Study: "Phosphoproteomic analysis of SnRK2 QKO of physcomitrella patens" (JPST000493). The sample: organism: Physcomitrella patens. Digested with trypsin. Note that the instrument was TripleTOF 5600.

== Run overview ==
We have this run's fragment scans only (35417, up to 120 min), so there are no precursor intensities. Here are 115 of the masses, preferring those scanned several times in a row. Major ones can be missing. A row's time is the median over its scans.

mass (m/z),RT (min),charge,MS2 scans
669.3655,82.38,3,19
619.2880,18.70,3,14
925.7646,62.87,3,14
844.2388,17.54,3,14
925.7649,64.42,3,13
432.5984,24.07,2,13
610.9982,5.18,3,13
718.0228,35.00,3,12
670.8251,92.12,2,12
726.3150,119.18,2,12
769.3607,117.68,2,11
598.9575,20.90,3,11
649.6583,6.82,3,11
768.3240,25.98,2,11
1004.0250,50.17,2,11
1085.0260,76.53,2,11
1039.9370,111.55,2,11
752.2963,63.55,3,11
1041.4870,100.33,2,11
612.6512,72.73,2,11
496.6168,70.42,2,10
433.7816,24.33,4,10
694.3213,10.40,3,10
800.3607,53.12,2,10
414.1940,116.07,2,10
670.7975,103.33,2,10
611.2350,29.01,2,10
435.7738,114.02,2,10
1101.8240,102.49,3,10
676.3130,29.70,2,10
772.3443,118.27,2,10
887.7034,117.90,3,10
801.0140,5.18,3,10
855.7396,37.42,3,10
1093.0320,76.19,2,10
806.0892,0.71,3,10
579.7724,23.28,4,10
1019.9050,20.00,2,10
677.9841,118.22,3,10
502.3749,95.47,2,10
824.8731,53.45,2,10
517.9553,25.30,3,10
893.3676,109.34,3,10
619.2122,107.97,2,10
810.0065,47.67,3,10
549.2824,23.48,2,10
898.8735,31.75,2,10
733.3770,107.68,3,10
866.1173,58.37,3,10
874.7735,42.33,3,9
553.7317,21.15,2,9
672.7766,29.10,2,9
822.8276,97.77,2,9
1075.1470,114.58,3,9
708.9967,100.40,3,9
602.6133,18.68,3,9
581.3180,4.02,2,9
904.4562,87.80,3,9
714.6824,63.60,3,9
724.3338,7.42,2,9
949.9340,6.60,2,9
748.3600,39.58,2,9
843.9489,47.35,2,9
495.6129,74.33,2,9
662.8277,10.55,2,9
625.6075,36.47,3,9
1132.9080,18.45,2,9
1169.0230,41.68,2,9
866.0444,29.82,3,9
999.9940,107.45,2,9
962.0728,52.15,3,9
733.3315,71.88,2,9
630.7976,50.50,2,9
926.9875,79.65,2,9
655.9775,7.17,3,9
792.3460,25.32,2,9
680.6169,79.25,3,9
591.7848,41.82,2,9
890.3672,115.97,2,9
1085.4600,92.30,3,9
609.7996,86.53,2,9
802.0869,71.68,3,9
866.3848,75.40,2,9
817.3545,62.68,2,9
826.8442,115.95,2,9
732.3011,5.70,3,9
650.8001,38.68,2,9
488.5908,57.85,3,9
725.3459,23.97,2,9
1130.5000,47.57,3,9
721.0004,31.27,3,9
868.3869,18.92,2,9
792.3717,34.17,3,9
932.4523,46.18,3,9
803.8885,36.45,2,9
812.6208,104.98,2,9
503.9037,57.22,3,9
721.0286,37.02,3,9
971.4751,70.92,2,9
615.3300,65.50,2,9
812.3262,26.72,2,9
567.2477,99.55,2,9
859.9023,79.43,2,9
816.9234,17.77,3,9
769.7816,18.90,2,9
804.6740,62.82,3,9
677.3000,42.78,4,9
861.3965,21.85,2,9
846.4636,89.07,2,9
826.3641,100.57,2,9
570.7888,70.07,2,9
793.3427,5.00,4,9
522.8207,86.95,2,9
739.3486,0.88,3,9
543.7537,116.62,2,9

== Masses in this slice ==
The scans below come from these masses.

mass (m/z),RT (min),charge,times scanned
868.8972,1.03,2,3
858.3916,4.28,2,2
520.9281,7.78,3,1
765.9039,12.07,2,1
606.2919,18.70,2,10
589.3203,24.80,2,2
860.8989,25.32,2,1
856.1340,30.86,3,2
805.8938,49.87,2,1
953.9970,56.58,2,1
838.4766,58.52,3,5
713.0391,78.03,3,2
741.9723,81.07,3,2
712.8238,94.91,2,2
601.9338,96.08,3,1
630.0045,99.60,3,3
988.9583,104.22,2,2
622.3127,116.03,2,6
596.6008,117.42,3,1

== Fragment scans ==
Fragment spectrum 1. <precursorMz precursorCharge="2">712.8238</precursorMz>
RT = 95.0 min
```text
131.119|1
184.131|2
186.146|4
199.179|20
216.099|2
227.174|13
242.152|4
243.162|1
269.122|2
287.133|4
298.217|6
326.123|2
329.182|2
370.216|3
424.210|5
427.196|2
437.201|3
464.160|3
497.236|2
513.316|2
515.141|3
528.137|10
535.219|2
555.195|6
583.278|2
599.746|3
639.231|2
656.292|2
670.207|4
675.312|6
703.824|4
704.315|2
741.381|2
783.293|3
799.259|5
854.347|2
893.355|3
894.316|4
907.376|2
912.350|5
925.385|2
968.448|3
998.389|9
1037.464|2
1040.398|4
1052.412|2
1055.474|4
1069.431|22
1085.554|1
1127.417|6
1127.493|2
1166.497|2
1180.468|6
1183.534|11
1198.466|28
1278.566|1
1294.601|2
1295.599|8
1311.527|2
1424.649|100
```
Fragment assignments: 799.259: y4+ | 912.350: y5+ | 1040.398: y6+ | 1127.417: y7+ | 1198.466: y8+ | 599.746: y8++ | 656.292: y9++ | 227.174: b2+ | 298.217: b3+ | 894.316: y5-H2O+ | 1180.468: y8-H2O+ | 199.179: a2+ | 703.824: parent-H2O++ | 704.315: parent-NH3++ | 287.133: internal ASQ | 329.182: internal SQL
Peptide call: IIASQLDC(+305.07)EK
Est. probability: 0.85
Not ruled out: none in contention

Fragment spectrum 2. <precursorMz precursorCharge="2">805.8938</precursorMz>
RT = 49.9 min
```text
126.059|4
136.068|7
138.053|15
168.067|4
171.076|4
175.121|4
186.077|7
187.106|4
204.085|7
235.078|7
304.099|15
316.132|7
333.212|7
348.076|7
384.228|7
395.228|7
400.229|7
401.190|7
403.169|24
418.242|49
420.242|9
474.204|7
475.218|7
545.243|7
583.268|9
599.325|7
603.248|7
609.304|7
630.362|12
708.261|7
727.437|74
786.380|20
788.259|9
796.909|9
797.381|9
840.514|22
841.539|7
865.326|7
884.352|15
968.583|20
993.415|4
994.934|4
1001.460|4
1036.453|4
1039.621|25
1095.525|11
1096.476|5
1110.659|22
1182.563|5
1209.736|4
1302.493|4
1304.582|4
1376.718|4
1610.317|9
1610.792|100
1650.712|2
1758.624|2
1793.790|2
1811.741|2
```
Fragment assignments: 333.212: y3+ | 420.242: y4+ | 727.437: y7+ | 840.514: y8+ | 968.583: y9+ | 1039.621: y10+ | 1110.659: y11+ | 1209.736: y12+ | 1376.718: y13+ | 235.078: b2+ | 884.352: b8+ | 171.076: b2-CH4SO+ | 304.099: b3-H3PO4+ | 403.169: b4-H3PO4+ | 474.204: b5-H3PO4+ | 545.243: b6-H3PO4+ | 786.380: b8-H3PO4+ | 797.381: parent-NH3++ | 1610.792: parent+ | 187.106: internal SV | 384.228: internal AAQL | 395.228: internal PPLS
Peptide call: SM(+15.99)S(+79.97)VAAQLPPLSSVK
Est. probability: 0.85
Not ruled out: S(+79.97)M(+15.99)SVAAQLPPLSSVK (0.15)
Positional isomers that this scan does not fully resolve.

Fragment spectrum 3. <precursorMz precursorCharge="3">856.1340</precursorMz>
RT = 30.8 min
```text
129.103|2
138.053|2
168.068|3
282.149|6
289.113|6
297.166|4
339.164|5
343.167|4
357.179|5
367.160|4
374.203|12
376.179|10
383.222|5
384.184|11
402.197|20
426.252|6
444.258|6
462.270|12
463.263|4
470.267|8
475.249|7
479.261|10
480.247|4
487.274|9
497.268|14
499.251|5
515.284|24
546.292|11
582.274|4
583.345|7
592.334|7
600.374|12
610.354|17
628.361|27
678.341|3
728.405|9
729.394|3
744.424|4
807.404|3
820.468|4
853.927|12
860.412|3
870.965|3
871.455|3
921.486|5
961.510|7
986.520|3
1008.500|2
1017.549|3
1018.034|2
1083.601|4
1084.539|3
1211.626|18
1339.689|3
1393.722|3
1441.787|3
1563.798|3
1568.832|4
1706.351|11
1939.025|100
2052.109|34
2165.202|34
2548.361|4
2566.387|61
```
Fragment assignments: 376.179: y4+ | 475.249: y5+ | 546.292: y6+ | 744.424: y8+ | 986.520: y11+ | 1211.626: y13+ | 1568.832: y16+ | 870.965: y18++ | 921.486: y19++ | 1939.025: y20+ | 2052.109: y21+ | 2165.202: y22+ | 289.113: b4+ | 402.197: b5+ | 515.284: b6+ | 628.361: b7+ | 961.510: b20++ | 129.103: y1-H2O+ | 1017.549: y21-H2O++ | 1018.034: y21-NH3++ | 384.184: b5-H2O+ | 497.268: b6-H2O+ | 610.354: b7-H2O+ | 374.203: a5+ | 2566.387: parent+ | 499.251: internal PTTAQ
Peptide call: SSGGILLPTTAQTKPQGGQVVAVGDGK
Est. probability: 0.99
Not ruled out: none in contention

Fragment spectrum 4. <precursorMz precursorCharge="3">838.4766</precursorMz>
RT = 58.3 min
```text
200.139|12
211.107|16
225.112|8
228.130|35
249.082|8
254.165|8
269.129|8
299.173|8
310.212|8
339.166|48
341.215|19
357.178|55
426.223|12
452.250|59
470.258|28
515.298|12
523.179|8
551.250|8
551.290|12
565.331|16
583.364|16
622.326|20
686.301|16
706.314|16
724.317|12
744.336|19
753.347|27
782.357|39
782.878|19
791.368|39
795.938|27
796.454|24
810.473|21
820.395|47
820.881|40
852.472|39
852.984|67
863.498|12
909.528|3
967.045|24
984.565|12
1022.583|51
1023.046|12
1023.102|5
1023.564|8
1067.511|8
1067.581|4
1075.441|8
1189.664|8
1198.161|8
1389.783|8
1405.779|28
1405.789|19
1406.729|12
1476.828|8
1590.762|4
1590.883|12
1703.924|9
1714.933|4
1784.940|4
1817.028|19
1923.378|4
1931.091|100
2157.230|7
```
Fragment assignments: 551.290: y5+ | 622.326: y6+ | 863.498: y8+ | 1067.581: y10+ | 1405.779: y13+ | 1476.828: y14+ | 1590.883: y15+ | 795.938: y15++ | 1703.924: y16+ | 852.472: y16++ | 1817.028: y17+ | 1931.091: y18+ | 1022.583: y19++ | 2157.230: y20+ | 357.178: b3+ | 470.258: b4+ | 810.473: b7+ | 200.139: y2-H2O+ | 211.107: b2-H2O+ | 339.166: b3-H2O+ | 452.250: b4-H2O+ | 565.331: b5-H2O+ | 299.173: internal INA
Peptide call: EVQLINIINAPLQGFKIAEGFAK
Est. probability: 0.99
Not ruled out: none in contention

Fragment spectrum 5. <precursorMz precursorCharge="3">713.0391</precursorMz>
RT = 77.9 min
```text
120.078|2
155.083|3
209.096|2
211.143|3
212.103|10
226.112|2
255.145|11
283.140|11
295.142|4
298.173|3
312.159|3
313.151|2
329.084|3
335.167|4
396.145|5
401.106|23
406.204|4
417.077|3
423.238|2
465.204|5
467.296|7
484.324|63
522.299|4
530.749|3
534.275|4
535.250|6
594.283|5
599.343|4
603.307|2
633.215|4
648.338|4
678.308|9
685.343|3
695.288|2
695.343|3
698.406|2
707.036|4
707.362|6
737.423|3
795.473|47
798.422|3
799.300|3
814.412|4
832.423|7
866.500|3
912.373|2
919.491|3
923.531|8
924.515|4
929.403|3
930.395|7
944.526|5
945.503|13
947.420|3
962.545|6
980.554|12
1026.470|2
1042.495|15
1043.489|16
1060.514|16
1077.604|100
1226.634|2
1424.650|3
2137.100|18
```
Fragment assignments: 484.324: y4+ | 599.343: y5+ | 795.473: y7+ | 866.500: y8+ | 923.531: y9+ | 980.554: y10+ | 1077.604: y11+ | 313.151: b3+ | 947.420: b8+ | 1060.514: b9+ | 530.749: b9++ | 467.296: y4-NH3+ | 209.096: b2-NH3+ | 295.142: b3-H2O+ | 423.238: b4-H2O+ | 929.403: b8-H2O+ | 930.395: b8-NH3+ | 465.204: b8-H2O++ | 962.545: b9-H3PO4+ | 1042.495: b9-H2O+ | 1043.489: b9-NH3+ | 707.036: parent-H2O+++ | 707.362: parent-NH3+++ | 2137.100: parent+ | 155.083: internal PG | 211.143: internal IP | 212.103: internal PGG | 283.140: internal PGGA
Peptide call: QPSKEPS(+79.97)LIPGGAPVDPLVR
Est. probability: 0.65
Not ruled out: QPS(+79.97)KEPSLIPGGAPVDPLVR (0.25)
Positional isomers that this scan does not fully resolve.

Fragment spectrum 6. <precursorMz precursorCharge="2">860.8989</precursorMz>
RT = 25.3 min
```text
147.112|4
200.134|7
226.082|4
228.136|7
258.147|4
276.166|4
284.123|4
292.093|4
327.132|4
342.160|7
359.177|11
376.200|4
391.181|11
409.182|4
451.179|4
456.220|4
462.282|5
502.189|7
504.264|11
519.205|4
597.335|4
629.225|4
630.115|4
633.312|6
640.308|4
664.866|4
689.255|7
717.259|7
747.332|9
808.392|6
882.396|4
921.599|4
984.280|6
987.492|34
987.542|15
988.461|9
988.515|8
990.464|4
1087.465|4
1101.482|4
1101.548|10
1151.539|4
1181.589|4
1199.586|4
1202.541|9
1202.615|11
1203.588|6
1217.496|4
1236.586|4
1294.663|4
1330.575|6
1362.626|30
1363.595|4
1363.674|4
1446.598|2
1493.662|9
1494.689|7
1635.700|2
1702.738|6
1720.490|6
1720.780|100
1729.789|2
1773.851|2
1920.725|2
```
Fragment assignments: 147.112: y1+ | 391.181: y3+ | 504.264: y4+ | 987.492: y9+ | 1101.548: y10+ | 1362.626: y12+ | 1493.662: y13+ | 747.332: y13++ | 228.136: b2+ | 359.177: b3+ | 519.205: b4+ | 258.147: y2-H2O+ | 717.259: b6-NH3+ | 1720.780: parent+
Peptide call: NLMC(+57.02)TNPSAEVIDEK
Est. probability: 0.99
Not ruled out: none in contention

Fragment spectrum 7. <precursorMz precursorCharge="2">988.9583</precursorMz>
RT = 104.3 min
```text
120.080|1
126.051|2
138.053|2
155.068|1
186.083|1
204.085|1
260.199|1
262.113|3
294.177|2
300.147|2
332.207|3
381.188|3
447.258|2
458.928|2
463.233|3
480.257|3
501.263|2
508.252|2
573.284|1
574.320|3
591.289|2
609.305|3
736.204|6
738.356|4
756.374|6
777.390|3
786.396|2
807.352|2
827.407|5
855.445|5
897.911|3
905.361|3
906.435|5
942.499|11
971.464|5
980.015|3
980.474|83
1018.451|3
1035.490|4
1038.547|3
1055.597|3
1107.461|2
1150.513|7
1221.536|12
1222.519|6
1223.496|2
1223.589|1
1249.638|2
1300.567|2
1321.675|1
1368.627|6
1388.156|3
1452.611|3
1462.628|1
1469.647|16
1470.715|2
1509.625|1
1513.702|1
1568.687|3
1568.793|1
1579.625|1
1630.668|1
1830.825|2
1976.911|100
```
Fragment assignments: 260.199: y2+ | 574.320: y5+ | 906.435: y8+ | 1035.490: y9+ | 1150.513: y10+ | 1221.536: y11+ | 1368.627: y12+ | 1469.647: y13+ | 508.252: b5+ | 609.305: b6+ | 756.374: b7+ | 827.407: b8+ | 1830.825: b17+ | 1018.451: y9-NH3+ | 1452.611: y13-NH3+ | 591.289: b6-H2O+ | 738.356: b7-H2O+ | 1976.911: parent+ | 120.080: immonium F
Peptide call: GFGFVTFADENSMNEAIK
Est. probability: 0.99
Not ruled out: none in contention

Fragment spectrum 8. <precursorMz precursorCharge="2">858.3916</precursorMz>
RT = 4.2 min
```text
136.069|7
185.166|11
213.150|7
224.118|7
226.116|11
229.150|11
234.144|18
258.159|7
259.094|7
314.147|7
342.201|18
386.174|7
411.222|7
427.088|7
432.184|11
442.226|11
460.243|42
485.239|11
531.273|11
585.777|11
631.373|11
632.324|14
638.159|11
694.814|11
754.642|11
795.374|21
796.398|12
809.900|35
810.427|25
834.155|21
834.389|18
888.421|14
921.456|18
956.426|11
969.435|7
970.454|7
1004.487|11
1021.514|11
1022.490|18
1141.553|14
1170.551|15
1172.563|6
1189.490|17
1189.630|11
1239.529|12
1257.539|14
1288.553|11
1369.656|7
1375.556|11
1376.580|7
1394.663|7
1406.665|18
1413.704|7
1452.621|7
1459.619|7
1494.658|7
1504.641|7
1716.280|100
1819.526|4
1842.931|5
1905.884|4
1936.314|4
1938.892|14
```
Fragment assignments: 234.144: y2+ | 460.243: y4+ | 531.273: y5+ | 632.324: y6+ | 795.374: y7+ | 342.201: b3+ | 442.226: y4-H2O+ | 411.222: b4-H2O+ | 185.166: a2+
Peptide call: VLESVS(+79.97)PEYTAPESK
Est. probability: 0.75
Not ruled out: VLES(+79.97)VSPEYTAPESK (0.15)
Positional isomers that this scan does not fully resolve.

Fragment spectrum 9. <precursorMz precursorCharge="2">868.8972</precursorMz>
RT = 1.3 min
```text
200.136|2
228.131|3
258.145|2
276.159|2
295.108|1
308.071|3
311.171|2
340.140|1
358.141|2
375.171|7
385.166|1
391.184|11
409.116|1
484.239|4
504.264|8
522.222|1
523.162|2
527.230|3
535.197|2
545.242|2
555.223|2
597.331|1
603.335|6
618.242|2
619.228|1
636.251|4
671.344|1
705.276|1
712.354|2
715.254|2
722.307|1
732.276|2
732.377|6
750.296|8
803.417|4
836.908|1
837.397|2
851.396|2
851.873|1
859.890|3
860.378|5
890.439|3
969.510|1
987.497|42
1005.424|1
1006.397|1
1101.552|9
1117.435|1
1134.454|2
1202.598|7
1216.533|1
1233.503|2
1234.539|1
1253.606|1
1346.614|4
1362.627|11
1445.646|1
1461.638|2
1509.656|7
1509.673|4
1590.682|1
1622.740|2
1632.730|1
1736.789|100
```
Compared with scan 6, the neutral mass is about 16.00 Da heavier. Recurring here: that scan's b2+, y3+, y4+, y9+, y10+ and y12+. Moved by the same mass: scan 6's b3+ to 375.171, b4+ to 535.197, y13+ to 1509.656.
Fragment assignments: 276.159: y2+ | 391.184: y3+ | 504.264: y4+ | 603.335: y5+ | 732.377: y6+ | 803.417: y7+ | 890.439: y8+ | 987.497: y9+ | 1101.552: y10+ | 1202.598: y11+ | 1362.627: y12+ | 1509.656: y13+ | 1622.740: y14+ | 228.131: b2+ | 375.171: b3+ | 535.197: b4+ | 636.251: b5+ | 750.296: b6+ | 1005.424: b9+ | 1134.454: b10+ | 1233.503: b11+ | 1346.614: b12+ | 1461.638: b13+ | 1590.682: b14+ | 258.145: y2-H2O+ | 311.171: b3-CH4SO+ | 358.141: b3-NH3+ | 618.242: b5-H2O+ | 619.228: b5-NH3+ | 732.276: b6-H2O+ | 1117.435: b10-NH3+ | 200.136: a2+ | 859.890: parent-H2O++ | 860.378: parent-NH3++ | 1736.789: parent+ | 484.239: internal PSAEV | 523.162: internal M(+15.99)C(+57.02)TN
Peptide call: NLM(+15.99)C(+57.02)TNPSAEVIDEK
Est. probability: 0.99
Not ruled out: none in contention

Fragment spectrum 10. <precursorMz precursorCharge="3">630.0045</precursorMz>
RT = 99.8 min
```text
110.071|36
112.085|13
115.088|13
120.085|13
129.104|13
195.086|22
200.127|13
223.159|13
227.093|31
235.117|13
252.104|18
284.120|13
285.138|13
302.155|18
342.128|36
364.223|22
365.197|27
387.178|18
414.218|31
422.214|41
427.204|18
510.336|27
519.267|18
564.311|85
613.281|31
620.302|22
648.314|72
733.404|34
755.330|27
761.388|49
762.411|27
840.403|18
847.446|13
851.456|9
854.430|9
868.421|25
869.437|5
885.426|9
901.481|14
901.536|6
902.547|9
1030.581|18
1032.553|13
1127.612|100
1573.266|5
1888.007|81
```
Fragment assignments: 510.336: y4+ | 1127.612: y9+ | 564.311: y9++ | 762.411: y13++ | 847.446: y15++ | 195.086: b2+ | 365.197: b4+ | 422.214: b5+ | 519.267: b6+ | 648.314: b7+ | 761.388: b8+ | 1888.007: parent+ | 342.128: internal PED | 110.071: immonium H
Peptide call: GHGLGPEIPEDLYHLIK
Est. probability: 0.90
Not ruled out: none in contention

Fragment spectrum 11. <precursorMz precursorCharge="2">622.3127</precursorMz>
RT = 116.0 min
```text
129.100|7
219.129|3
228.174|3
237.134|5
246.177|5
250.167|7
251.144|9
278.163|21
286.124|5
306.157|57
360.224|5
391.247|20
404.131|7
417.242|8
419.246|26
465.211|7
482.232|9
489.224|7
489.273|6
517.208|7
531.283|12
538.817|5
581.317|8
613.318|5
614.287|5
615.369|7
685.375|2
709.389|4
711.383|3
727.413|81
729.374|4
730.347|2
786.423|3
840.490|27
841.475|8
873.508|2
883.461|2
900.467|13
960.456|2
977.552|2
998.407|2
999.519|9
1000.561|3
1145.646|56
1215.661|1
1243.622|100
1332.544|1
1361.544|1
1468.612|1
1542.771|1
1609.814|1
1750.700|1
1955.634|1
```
Fragment assignments: 246.177: y2+ | 360.224: y3+ | 417.242: y4+ | 531.283: y5+ | 727.413: y7+ | 840.490: y8+ | 977.552: y9+ | 489.273: y9++ | 538.817: y10++ | 404.131: b3+ | 517.208: b4+ | 129.100: y1-H2O+ | 306.157: b3-H3PO4+ | 419.246: b4-H3PO4+ | 615.369: b6-H3PO4+ | 786.423: b8-H3PO4+ | 900.467: b9-H3PO4+ | 999.519: b10-H3PO4+ | 613.318: parent-H2O++ | 237.134: internal VH | 482.232: internal PVNGN
Peptide call: S(+79.97)VHLPVNGNVK
Est. probability: 0.99
Not ruled out: none in contention

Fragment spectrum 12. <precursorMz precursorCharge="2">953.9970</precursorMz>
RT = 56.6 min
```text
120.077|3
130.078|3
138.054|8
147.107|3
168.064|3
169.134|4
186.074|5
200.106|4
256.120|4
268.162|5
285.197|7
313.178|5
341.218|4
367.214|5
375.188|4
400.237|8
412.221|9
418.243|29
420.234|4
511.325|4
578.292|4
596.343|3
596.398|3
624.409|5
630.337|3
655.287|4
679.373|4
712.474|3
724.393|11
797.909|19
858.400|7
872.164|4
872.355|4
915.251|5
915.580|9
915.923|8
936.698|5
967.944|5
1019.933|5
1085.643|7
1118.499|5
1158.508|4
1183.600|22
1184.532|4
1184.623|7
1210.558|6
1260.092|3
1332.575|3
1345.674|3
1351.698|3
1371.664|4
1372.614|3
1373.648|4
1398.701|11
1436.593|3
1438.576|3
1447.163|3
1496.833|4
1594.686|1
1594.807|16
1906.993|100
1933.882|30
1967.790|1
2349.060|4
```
Fragment assignments: 1183.600: y11+ | 1398.701: y13+ | 1594.807: y15+ | 797.909: y15++ | 200.106: b3+ | 596.343: b7+ | 724.393: b8+ | 1496.833: y15-H3PO4+ | 1906.993: parent+
Peptide call: AAGLPVSQPAVLTSSTS(+79.97)LK
Est. probability: 0.25
Not ruled out: AAGLPVSQPAVLTS(+79.97)STSLK (0.20); AAGLPVSQPAVLTSS(+79.97)TSLK (0.20); AAGLPVSQPAVLT(+79.97)SSTSLK (0.15)
Positional isomers that this scan does not fully resolve.

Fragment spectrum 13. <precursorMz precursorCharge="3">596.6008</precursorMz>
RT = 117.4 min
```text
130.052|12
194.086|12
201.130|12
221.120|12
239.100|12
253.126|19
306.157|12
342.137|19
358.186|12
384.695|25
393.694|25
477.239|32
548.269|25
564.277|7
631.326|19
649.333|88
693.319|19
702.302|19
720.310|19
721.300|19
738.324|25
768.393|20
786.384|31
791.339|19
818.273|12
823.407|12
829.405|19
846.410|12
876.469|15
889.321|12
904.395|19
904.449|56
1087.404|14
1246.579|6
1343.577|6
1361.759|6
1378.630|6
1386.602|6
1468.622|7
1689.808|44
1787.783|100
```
Fragment assignments: 477.239: y4+ | 548.269: y5+ | 649.333: y6+ | 786.384: y7+ | 393.694: y7++ | 818.273: b6+ | 889.321: b7+ | 358.186: y3-H2O+ | 384.695: y7-H2O++ | 720.310: b6-H3PO4+ | 791.339: b7-H3PO4+ | 1787.783: parent+
Peptide call: RMSS(+79.97)FEALHTATNSR
Est. probability: 0.45
Not ruled out: RMS(+79.97)SFEALHTATNSR (0.45)
Positional isomers that this scan does not fully resolve.

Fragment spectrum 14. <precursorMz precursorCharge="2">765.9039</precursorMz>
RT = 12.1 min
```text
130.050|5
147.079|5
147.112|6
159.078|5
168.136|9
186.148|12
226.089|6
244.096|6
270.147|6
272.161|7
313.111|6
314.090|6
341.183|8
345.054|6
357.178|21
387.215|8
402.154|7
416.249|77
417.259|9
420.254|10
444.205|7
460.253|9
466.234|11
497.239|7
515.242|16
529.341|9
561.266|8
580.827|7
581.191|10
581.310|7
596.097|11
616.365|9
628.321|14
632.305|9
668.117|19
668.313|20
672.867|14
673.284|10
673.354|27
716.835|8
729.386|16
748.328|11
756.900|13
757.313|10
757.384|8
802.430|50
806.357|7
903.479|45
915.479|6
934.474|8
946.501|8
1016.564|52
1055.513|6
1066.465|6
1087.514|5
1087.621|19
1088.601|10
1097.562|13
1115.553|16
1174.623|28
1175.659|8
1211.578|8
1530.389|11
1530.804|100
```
Fragment assignments: 147.112: y1+ | 416.249: y4+ | 529.341: y5+ | 616.365: y6+ | 802.430: y8+ | 903.479: y9+ | 1016.564: y10+ | 1087.621: y11+ | 1174.623: y12+ | 357.178: b3+ | 444.205: b4+ | 515.242: b5+ | 628.321: b6+ | 729.386: b7+ | 1115.553: b11+ | 497.239: b5-H2O+ | 1097.562: b11-H2O+ | 756.900: parent-H2O++ | 757.384: parent-NH3++ | 1530.804: parent+ | 159.078: internal SA | 272.161: internal SAL
Peptide call: IDQSALTGESLPATK
Est. probability: 0.99
Not ruled out: none in contention

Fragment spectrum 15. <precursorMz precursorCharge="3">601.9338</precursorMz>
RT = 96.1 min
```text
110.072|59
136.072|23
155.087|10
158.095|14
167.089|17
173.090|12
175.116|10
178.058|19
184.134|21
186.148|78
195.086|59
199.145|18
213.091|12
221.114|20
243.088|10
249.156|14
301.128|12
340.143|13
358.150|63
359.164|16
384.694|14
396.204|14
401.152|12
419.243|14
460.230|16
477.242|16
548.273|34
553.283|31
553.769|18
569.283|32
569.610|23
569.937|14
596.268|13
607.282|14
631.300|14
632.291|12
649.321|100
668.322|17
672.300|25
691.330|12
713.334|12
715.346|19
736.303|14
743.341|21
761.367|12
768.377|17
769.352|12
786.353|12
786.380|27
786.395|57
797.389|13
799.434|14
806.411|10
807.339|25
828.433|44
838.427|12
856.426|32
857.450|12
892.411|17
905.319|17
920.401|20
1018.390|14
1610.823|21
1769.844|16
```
Fragment assignments: 175.116: y1+ | 477.242: y4+ | 548.273: y5+ | 649.321: y6+ | 786.380: y7+ | 905.319: b7+ | 1018.390: b8+ | 158.095: y1-NH3+ | 359.164: y3-NH3+ | 631.300: y6-H2O+ | 632.291: y6-NH3+ | 768.377: y7-H2O+ | 769.352: y7-NH3+ | 384.694: y7-H2O++ | 736.303: b6-H3PO4+ | 807.339: b7-H3PO4+ | 569.283: parent-H3PO4+++ | 596.268: parent-NH3+++ | 110.072: immonium H
Peptide call: RM(+15.99)S(+79.97)SFEALHTATNSR
Est. probability: 0.50
Not ruled out: RM(+15.99)SS(+79.97)FEALHTATNSR (0.50)
Positional isomers that this scan does not fully resolve.

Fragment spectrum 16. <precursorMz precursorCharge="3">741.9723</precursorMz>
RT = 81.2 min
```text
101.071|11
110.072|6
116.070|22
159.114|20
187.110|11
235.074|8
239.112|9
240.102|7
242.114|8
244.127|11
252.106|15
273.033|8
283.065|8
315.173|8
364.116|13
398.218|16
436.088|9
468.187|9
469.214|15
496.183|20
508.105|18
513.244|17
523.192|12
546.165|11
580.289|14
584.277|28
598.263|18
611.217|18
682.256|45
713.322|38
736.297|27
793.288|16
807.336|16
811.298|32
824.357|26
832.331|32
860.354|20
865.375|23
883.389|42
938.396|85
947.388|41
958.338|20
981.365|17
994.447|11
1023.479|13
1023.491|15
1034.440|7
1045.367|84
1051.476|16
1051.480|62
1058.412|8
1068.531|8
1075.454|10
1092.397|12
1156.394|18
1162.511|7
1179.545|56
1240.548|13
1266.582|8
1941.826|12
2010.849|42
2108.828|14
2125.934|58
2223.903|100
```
Fragment assignments: 116.070: y1+ | 283.065: y2+ | 496.183: y4+ | 611.217: y5+ | 682.256: y6+ | 811.298: y7+ | 958.338: y8+ | 1045.367: y9+ | 523.192: y9++ | 187.110: b2+ | 580.289: b5+ | 824.357: b7+ | 938.396: b8+ | 1051.480: b9+ | 1179.545: b10+ | 1266.582: b11+ | 807.336: b14++ | 1941.826: b17+ | 2108.828: b18+ | 242.114: y3-H3PO4+ | 398.218: y4-H3PO4+ | 513.244: y5-H3PO4+ | 584.277: y6-H3PO4+ | 713.322: y7-H3PO4+ | 793.288: y7-H2O+ | 860.354: y8-H3PO4+ | 947.388: y9-H3PO4+ | 981.365: y9-CH4SO+ | 1075.454: y10-H3PO4+ | 1156.394: y10-NH3+ | 1034.440: b9-NH3+ | 1162.511: b10-NH3+ | 2010.849: b18-H3PO4+ | 159.114: a2+ | 1023.491: a9+ | 736.297: parent-NH3+++ | 2223.903: parent+ | 235.074: internal SM(+15.99) | 364.116: internal SM(+15.99)E | 101.071: immonium Q | 110.072: immonium H
Peptide call: SVQQHEDNLQSM(+15.99)EADRGS(+79.97)P
Est. probability: 0.99
Not ruled out: none in contention

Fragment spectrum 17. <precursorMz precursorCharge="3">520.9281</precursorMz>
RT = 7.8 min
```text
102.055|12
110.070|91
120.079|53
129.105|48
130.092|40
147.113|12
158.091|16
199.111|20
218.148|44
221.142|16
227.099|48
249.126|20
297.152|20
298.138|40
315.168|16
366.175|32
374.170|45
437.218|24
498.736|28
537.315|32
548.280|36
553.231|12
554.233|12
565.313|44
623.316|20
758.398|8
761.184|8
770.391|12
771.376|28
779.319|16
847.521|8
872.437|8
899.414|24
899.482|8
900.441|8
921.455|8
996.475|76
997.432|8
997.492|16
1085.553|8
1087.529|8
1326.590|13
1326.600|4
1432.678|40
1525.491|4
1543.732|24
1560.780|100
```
Fragment assignments: 147.113: y1+ | 218.148: y2+ | 623.316: y5+ | 899.414: y7+ | 996.475: y8+ | 498.736: y8++ | 1432.678: y12+ | 315.168: b3+ | 565.313: b5+ | 1085.553: b9+ | 297.152: b3-H2O+ | 298.138: b3-NH3+ | 548.280: b5-NH3+ | 921.455: b8-NH3+ | 1326.600: b11-NH3+ | 537.315: a5+ | 1560.780: parent+ | 374.170: internal PEF | 437.218: internal ADIH | 553.231: internal EFFE | 102.055: immonium E | 110.070: immonium H | 120.079: immonium F
Peptide call: KADIHPEFFEEAK
Est. probability: 0.99
Not ruled out: none in contention

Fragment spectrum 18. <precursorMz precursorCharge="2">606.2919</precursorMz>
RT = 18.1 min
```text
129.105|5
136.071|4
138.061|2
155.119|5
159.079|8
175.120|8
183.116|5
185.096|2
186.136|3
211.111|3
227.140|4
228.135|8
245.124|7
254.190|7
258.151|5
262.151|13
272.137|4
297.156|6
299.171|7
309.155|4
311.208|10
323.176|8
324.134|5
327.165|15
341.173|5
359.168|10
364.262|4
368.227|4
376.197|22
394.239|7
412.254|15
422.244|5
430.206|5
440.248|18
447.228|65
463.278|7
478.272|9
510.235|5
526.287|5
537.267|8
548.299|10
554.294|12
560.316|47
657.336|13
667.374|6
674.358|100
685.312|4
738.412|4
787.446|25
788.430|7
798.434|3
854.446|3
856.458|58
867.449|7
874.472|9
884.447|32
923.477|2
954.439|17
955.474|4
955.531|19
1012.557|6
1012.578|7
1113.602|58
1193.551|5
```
Fragment assignments: 175.120: y1+ | 262.151: y2+ | 376.197: y3+ | 447.228: y4+ | 560.316: y5+ | 674.358: y6+ | 787.446: y7+ | 954.439: y8+ | 159.079: b2+ | 245.124: y2-NH3+ | 359.168: y3-NH3+ | 430.206: y4-NH3+ | 657.336: y6-NH3+ | 856.458: y8-H3PO4+ | 955.531: y9-H3PO4+ | 478.272: y9-H3PO4++ | 1012.557: y10-H3PO4+ | 327.165: b4-H3PO4+ | 440.248: b5-H3PO4+ | 554.294: b6-H3PO4+ | 667.374: b7-H3PO4+ | 738.412: b8-H3PO4+ | 228.135: internal LN | 299.171: internal NLA | 412.254: internal LNLA
Peptide call: TGVS(+79.97)LNLANSR
Est. probability: 0.99
Not ruled out: none in contention

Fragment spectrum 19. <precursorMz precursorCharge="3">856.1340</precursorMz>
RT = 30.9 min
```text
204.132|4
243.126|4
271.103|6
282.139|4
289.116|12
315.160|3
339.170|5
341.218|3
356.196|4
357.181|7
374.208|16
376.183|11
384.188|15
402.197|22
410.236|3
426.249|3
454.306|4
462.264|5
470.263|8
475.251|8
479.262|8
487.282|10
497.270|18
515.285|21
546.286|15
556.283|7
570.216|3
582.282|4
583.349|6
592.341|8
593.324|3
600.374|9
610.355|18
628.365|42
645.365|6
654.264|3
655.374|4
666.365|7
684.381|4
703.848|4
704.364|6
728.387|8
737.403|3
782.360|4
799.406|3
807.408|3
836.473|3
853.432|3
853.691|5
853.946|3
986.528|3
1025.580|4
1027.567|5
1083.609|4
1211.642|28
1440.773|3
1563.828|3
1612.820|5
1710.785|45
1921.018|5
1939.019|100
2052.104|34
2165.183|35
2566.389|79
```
The same precursor as scan 3 and at about the same time. The peaks in common include that scan's y4+, y5+, y6+, y11+, y13+, y20+, y21+ and y22+.
Fragment assignments: 204.132: y2+ | 376.183: y4+ | 475.251: y5+ | 546.286: y6+ | 645.365: y7+ | 986.528: y11+ | 1211.642: y13+ | 1440.773: y15+ | 1939.019: y20+ | 2052.104: y21+ | 2165.183: y22+ | 289.116: b4+ | 402.197: b5+ | 515.285: b6+ | 628.365: b7+ | 1921.018: y20-H2O+ | 271.103: b4-H2O+ | 384.188: b5-H2O+ | 497.270: b6-H2O+ | 610.355: b7-H2O+ | 1563.828: b16-NH3+ | 600.374: a7+ | 2566.389: parent+ | 341.218: internal GGIL
Peptide call: SSGGILLPTTAQTKPQGGQVVAVGDGK
Est. probability: 0.90
Not ruled out: none in contention

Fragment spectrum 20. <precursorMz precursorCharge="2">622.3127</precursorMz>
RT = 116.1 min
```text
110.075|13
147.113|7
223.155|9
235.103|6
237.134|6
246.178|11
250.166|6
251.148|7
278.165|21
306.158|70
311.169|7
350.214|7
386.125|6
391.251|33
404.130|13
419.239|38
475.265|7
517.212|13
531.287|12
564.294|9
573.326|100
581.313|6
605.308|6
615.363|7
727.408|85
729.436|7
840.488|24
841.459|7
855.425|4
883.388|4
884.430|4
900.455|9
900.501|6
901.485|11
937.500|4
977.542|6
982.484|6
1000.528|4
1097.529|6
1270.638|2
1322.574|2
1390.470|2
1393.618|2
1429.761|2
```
The same precursor as scan 11 and at about the same time. Recurring here: that scan's b3+, b4+, y2+, y5+, y7+, y8+ and y9+.
Fragment assignments: 147.113: y1+ | 246.178: y2+ | 531.287: y5+ | 727.408: y7+ | 840.488: y8+ | 977.542: y9+ | 404.130: b3+ | 517.212: b4+ | 1097.529: b10+ | 306.158: b3-H3PO4+ | 386.125: b3-H2O+ | 419.239: b4-H3PO4+ | 615.363: b6-H3PO4+ | 900.455: b9-H3PO4+ | 573.326: parent-H3PO4++ | 223.155: internal HL-CO | 237.134: internal VH | 251.148: internal HL | 311.169: internal PVN | 350.214: internal VHL
Peptide call: S(+79.97)VHLPVNGNVK
Est. probability: 0.99
Not ruled out: none in contention

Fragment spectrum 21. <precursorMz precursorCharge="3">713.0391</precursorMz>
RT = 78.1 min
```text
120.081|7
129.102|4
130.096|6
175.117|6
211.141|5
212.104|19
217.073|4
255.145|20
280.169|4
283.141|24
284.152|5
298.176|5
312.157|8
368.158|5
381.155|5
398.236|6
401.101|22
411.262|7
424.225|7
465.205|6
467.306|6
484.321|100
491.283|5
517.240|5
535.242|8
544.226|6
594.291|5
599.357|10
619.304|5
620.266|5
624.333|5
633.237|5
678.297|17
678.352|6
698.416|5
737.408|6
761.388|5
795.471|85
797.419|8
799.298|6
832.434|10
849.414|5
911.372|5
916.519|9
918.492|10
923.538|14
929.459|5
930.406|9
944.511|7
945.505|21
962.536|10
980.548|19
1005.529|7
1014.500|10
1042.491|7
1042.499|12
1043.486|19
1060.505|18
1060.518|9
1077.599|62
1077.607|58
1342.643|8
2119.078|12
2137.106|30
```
Fragment assignments: 175.117: y1+ | 484.321: y4+ | 599.357: y5+ | 698.416: y6+ | 795.471: y7+ | 398.236: y7++ | 923.538: y9+ | 980.548: y10+ | 1077.607: y11+ | 1060.505: b9+ | 1342.643: b13+ | 467.306: y4-NH3+ | 424.225: b4-NH3+ | 930.406: b8-NH3+ | 465.205: b8-H2O++ | 962.536: b9-H3PO4+ | 1042.499: b9-H2O+ | 1043.486: b9-NH3+ | 2137.106: parent+ | 212.104: internal PGG | 283.141: internal PGGA | 312.157: internal PVD
Peptide call: QPSKEPS(+79.97)LIPGGAPVDPLVR
Est. probability: 0.45
Not ruled out: QPS(+79.97)KEPSLIPGGAPVDPLVR (0.45)
Positional isomers that this scan does not fully resolve.

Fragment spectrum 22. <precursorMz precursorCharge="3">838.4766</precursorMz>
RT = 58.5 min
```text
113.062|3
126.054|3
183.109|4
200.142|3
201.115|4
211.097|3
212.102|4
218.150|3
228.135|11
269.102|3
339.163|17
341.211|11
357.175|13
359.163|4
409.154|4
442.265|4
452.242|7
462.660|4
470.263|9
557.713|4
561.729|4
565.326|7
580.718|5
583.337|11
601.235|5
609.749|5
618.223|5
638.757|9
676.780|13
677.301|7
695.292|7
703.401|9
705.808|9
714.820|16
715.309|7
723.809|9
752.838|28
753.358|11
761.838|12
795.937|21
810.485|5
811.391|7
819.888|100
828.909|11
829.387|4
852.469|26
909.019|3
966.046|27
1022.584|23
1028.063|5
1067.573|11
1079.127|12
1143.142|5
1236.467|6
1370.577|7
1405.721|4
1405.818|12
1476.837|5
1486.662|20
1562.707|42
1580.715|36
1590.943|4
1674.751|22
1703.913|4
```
The same precursor as scan 4 and at about the same time. The peaks in common include that scan's b3+, b4+, b7+, y10+, y14+, y15++, y16++ and y19++.
Fragment assignments: 218.150: y2+ | 1067.573: y10+ | 703.401: y13++ | 1476.837: y14+ | 795.937: y15++ | 852.469: y16++ | 909.019: y17++ | 966.046: y18++ | 1022.584: y19++ | 1079.127: y20++ | 1143.142: y21++ | 357.175: b3+ | 470.263: b4+ | 583.337: b5+ | 810.485: b7+ | 339.163: b3-H2O+ | 452.242: b4-H2O+ | 565.326: b5-H2O+ | 442.265: a4+
Peptide call: EVQLINIINAPLQGFKIAEGFAK
Est. probability: 0.99
Not ruled out: none in contention

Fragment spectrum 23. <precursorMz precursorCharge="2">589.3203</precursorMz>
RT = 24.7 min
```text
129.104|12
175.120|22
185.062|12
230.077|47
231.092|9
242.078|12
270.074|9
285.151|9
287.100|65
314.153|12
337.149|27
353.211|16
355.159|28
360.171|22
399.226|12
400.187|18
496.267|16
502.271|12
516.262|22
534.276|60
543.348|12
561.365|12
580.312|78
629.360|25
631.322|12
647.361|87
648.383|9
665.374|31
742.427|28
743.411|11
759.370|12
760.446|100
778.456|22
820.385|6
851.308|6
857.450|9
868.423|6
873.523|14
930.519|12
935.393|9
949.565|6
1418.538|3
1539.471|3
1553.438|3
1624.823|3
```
Fragment assignments: no assignments
Peptide call: none found

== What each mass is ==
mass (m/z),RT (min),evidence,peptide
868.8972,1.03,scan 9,NLM(+15.99)C(+57.02)TNPSAEVIDEK
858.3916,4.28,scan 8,VLESVS(+79.97)PEYTAPESK (site uncertain)
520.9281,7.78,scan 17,KADIHPEFFEEAK
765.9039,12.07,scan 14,IDQSALTGESLPATK
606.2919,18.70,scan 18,TGVS(+79.97)LNLANSR
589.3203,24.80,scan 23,unknown
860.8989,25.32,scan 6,NLMC(+57.02)TNPSAEVIDEK
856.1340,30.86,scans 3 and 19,SSGGILLPTTAQTKPQGGQVVAVGDGK
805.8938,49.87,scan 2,SM(+15.99)S(+79.97)VAAQLPPLSSVK (site uncertain)
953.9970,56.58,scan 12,AAGLPVSQPAVLTSSTS(+79.97)LK (only a guess)
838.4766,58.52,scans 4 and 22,EVQLINIINAPLQGFKIAEGFAK
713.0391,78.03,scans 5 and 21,QPSKEPS(+79.97)LIPGGAPVDPLVR (site uncertain)
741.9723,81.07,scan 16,SVQQHEDNLQSM(+15.99)EADRGS(+79.97)P
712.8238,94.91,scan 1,IIASQLDC(+305.07)EK
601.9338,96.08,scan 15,RM(+15.99)S(+79.97)SFEALHTATNSR (site uncertain)
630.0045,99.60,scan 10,GHGLGPEIPEDLYHLIK
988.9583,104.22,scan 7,GFGFVTFADENSMNEAIK
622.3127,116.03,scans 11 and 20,S(+79.97)VHLPVNGNVK
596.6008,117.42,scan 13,RMSS(+79.97)FEALHTATNSR (site uncertain)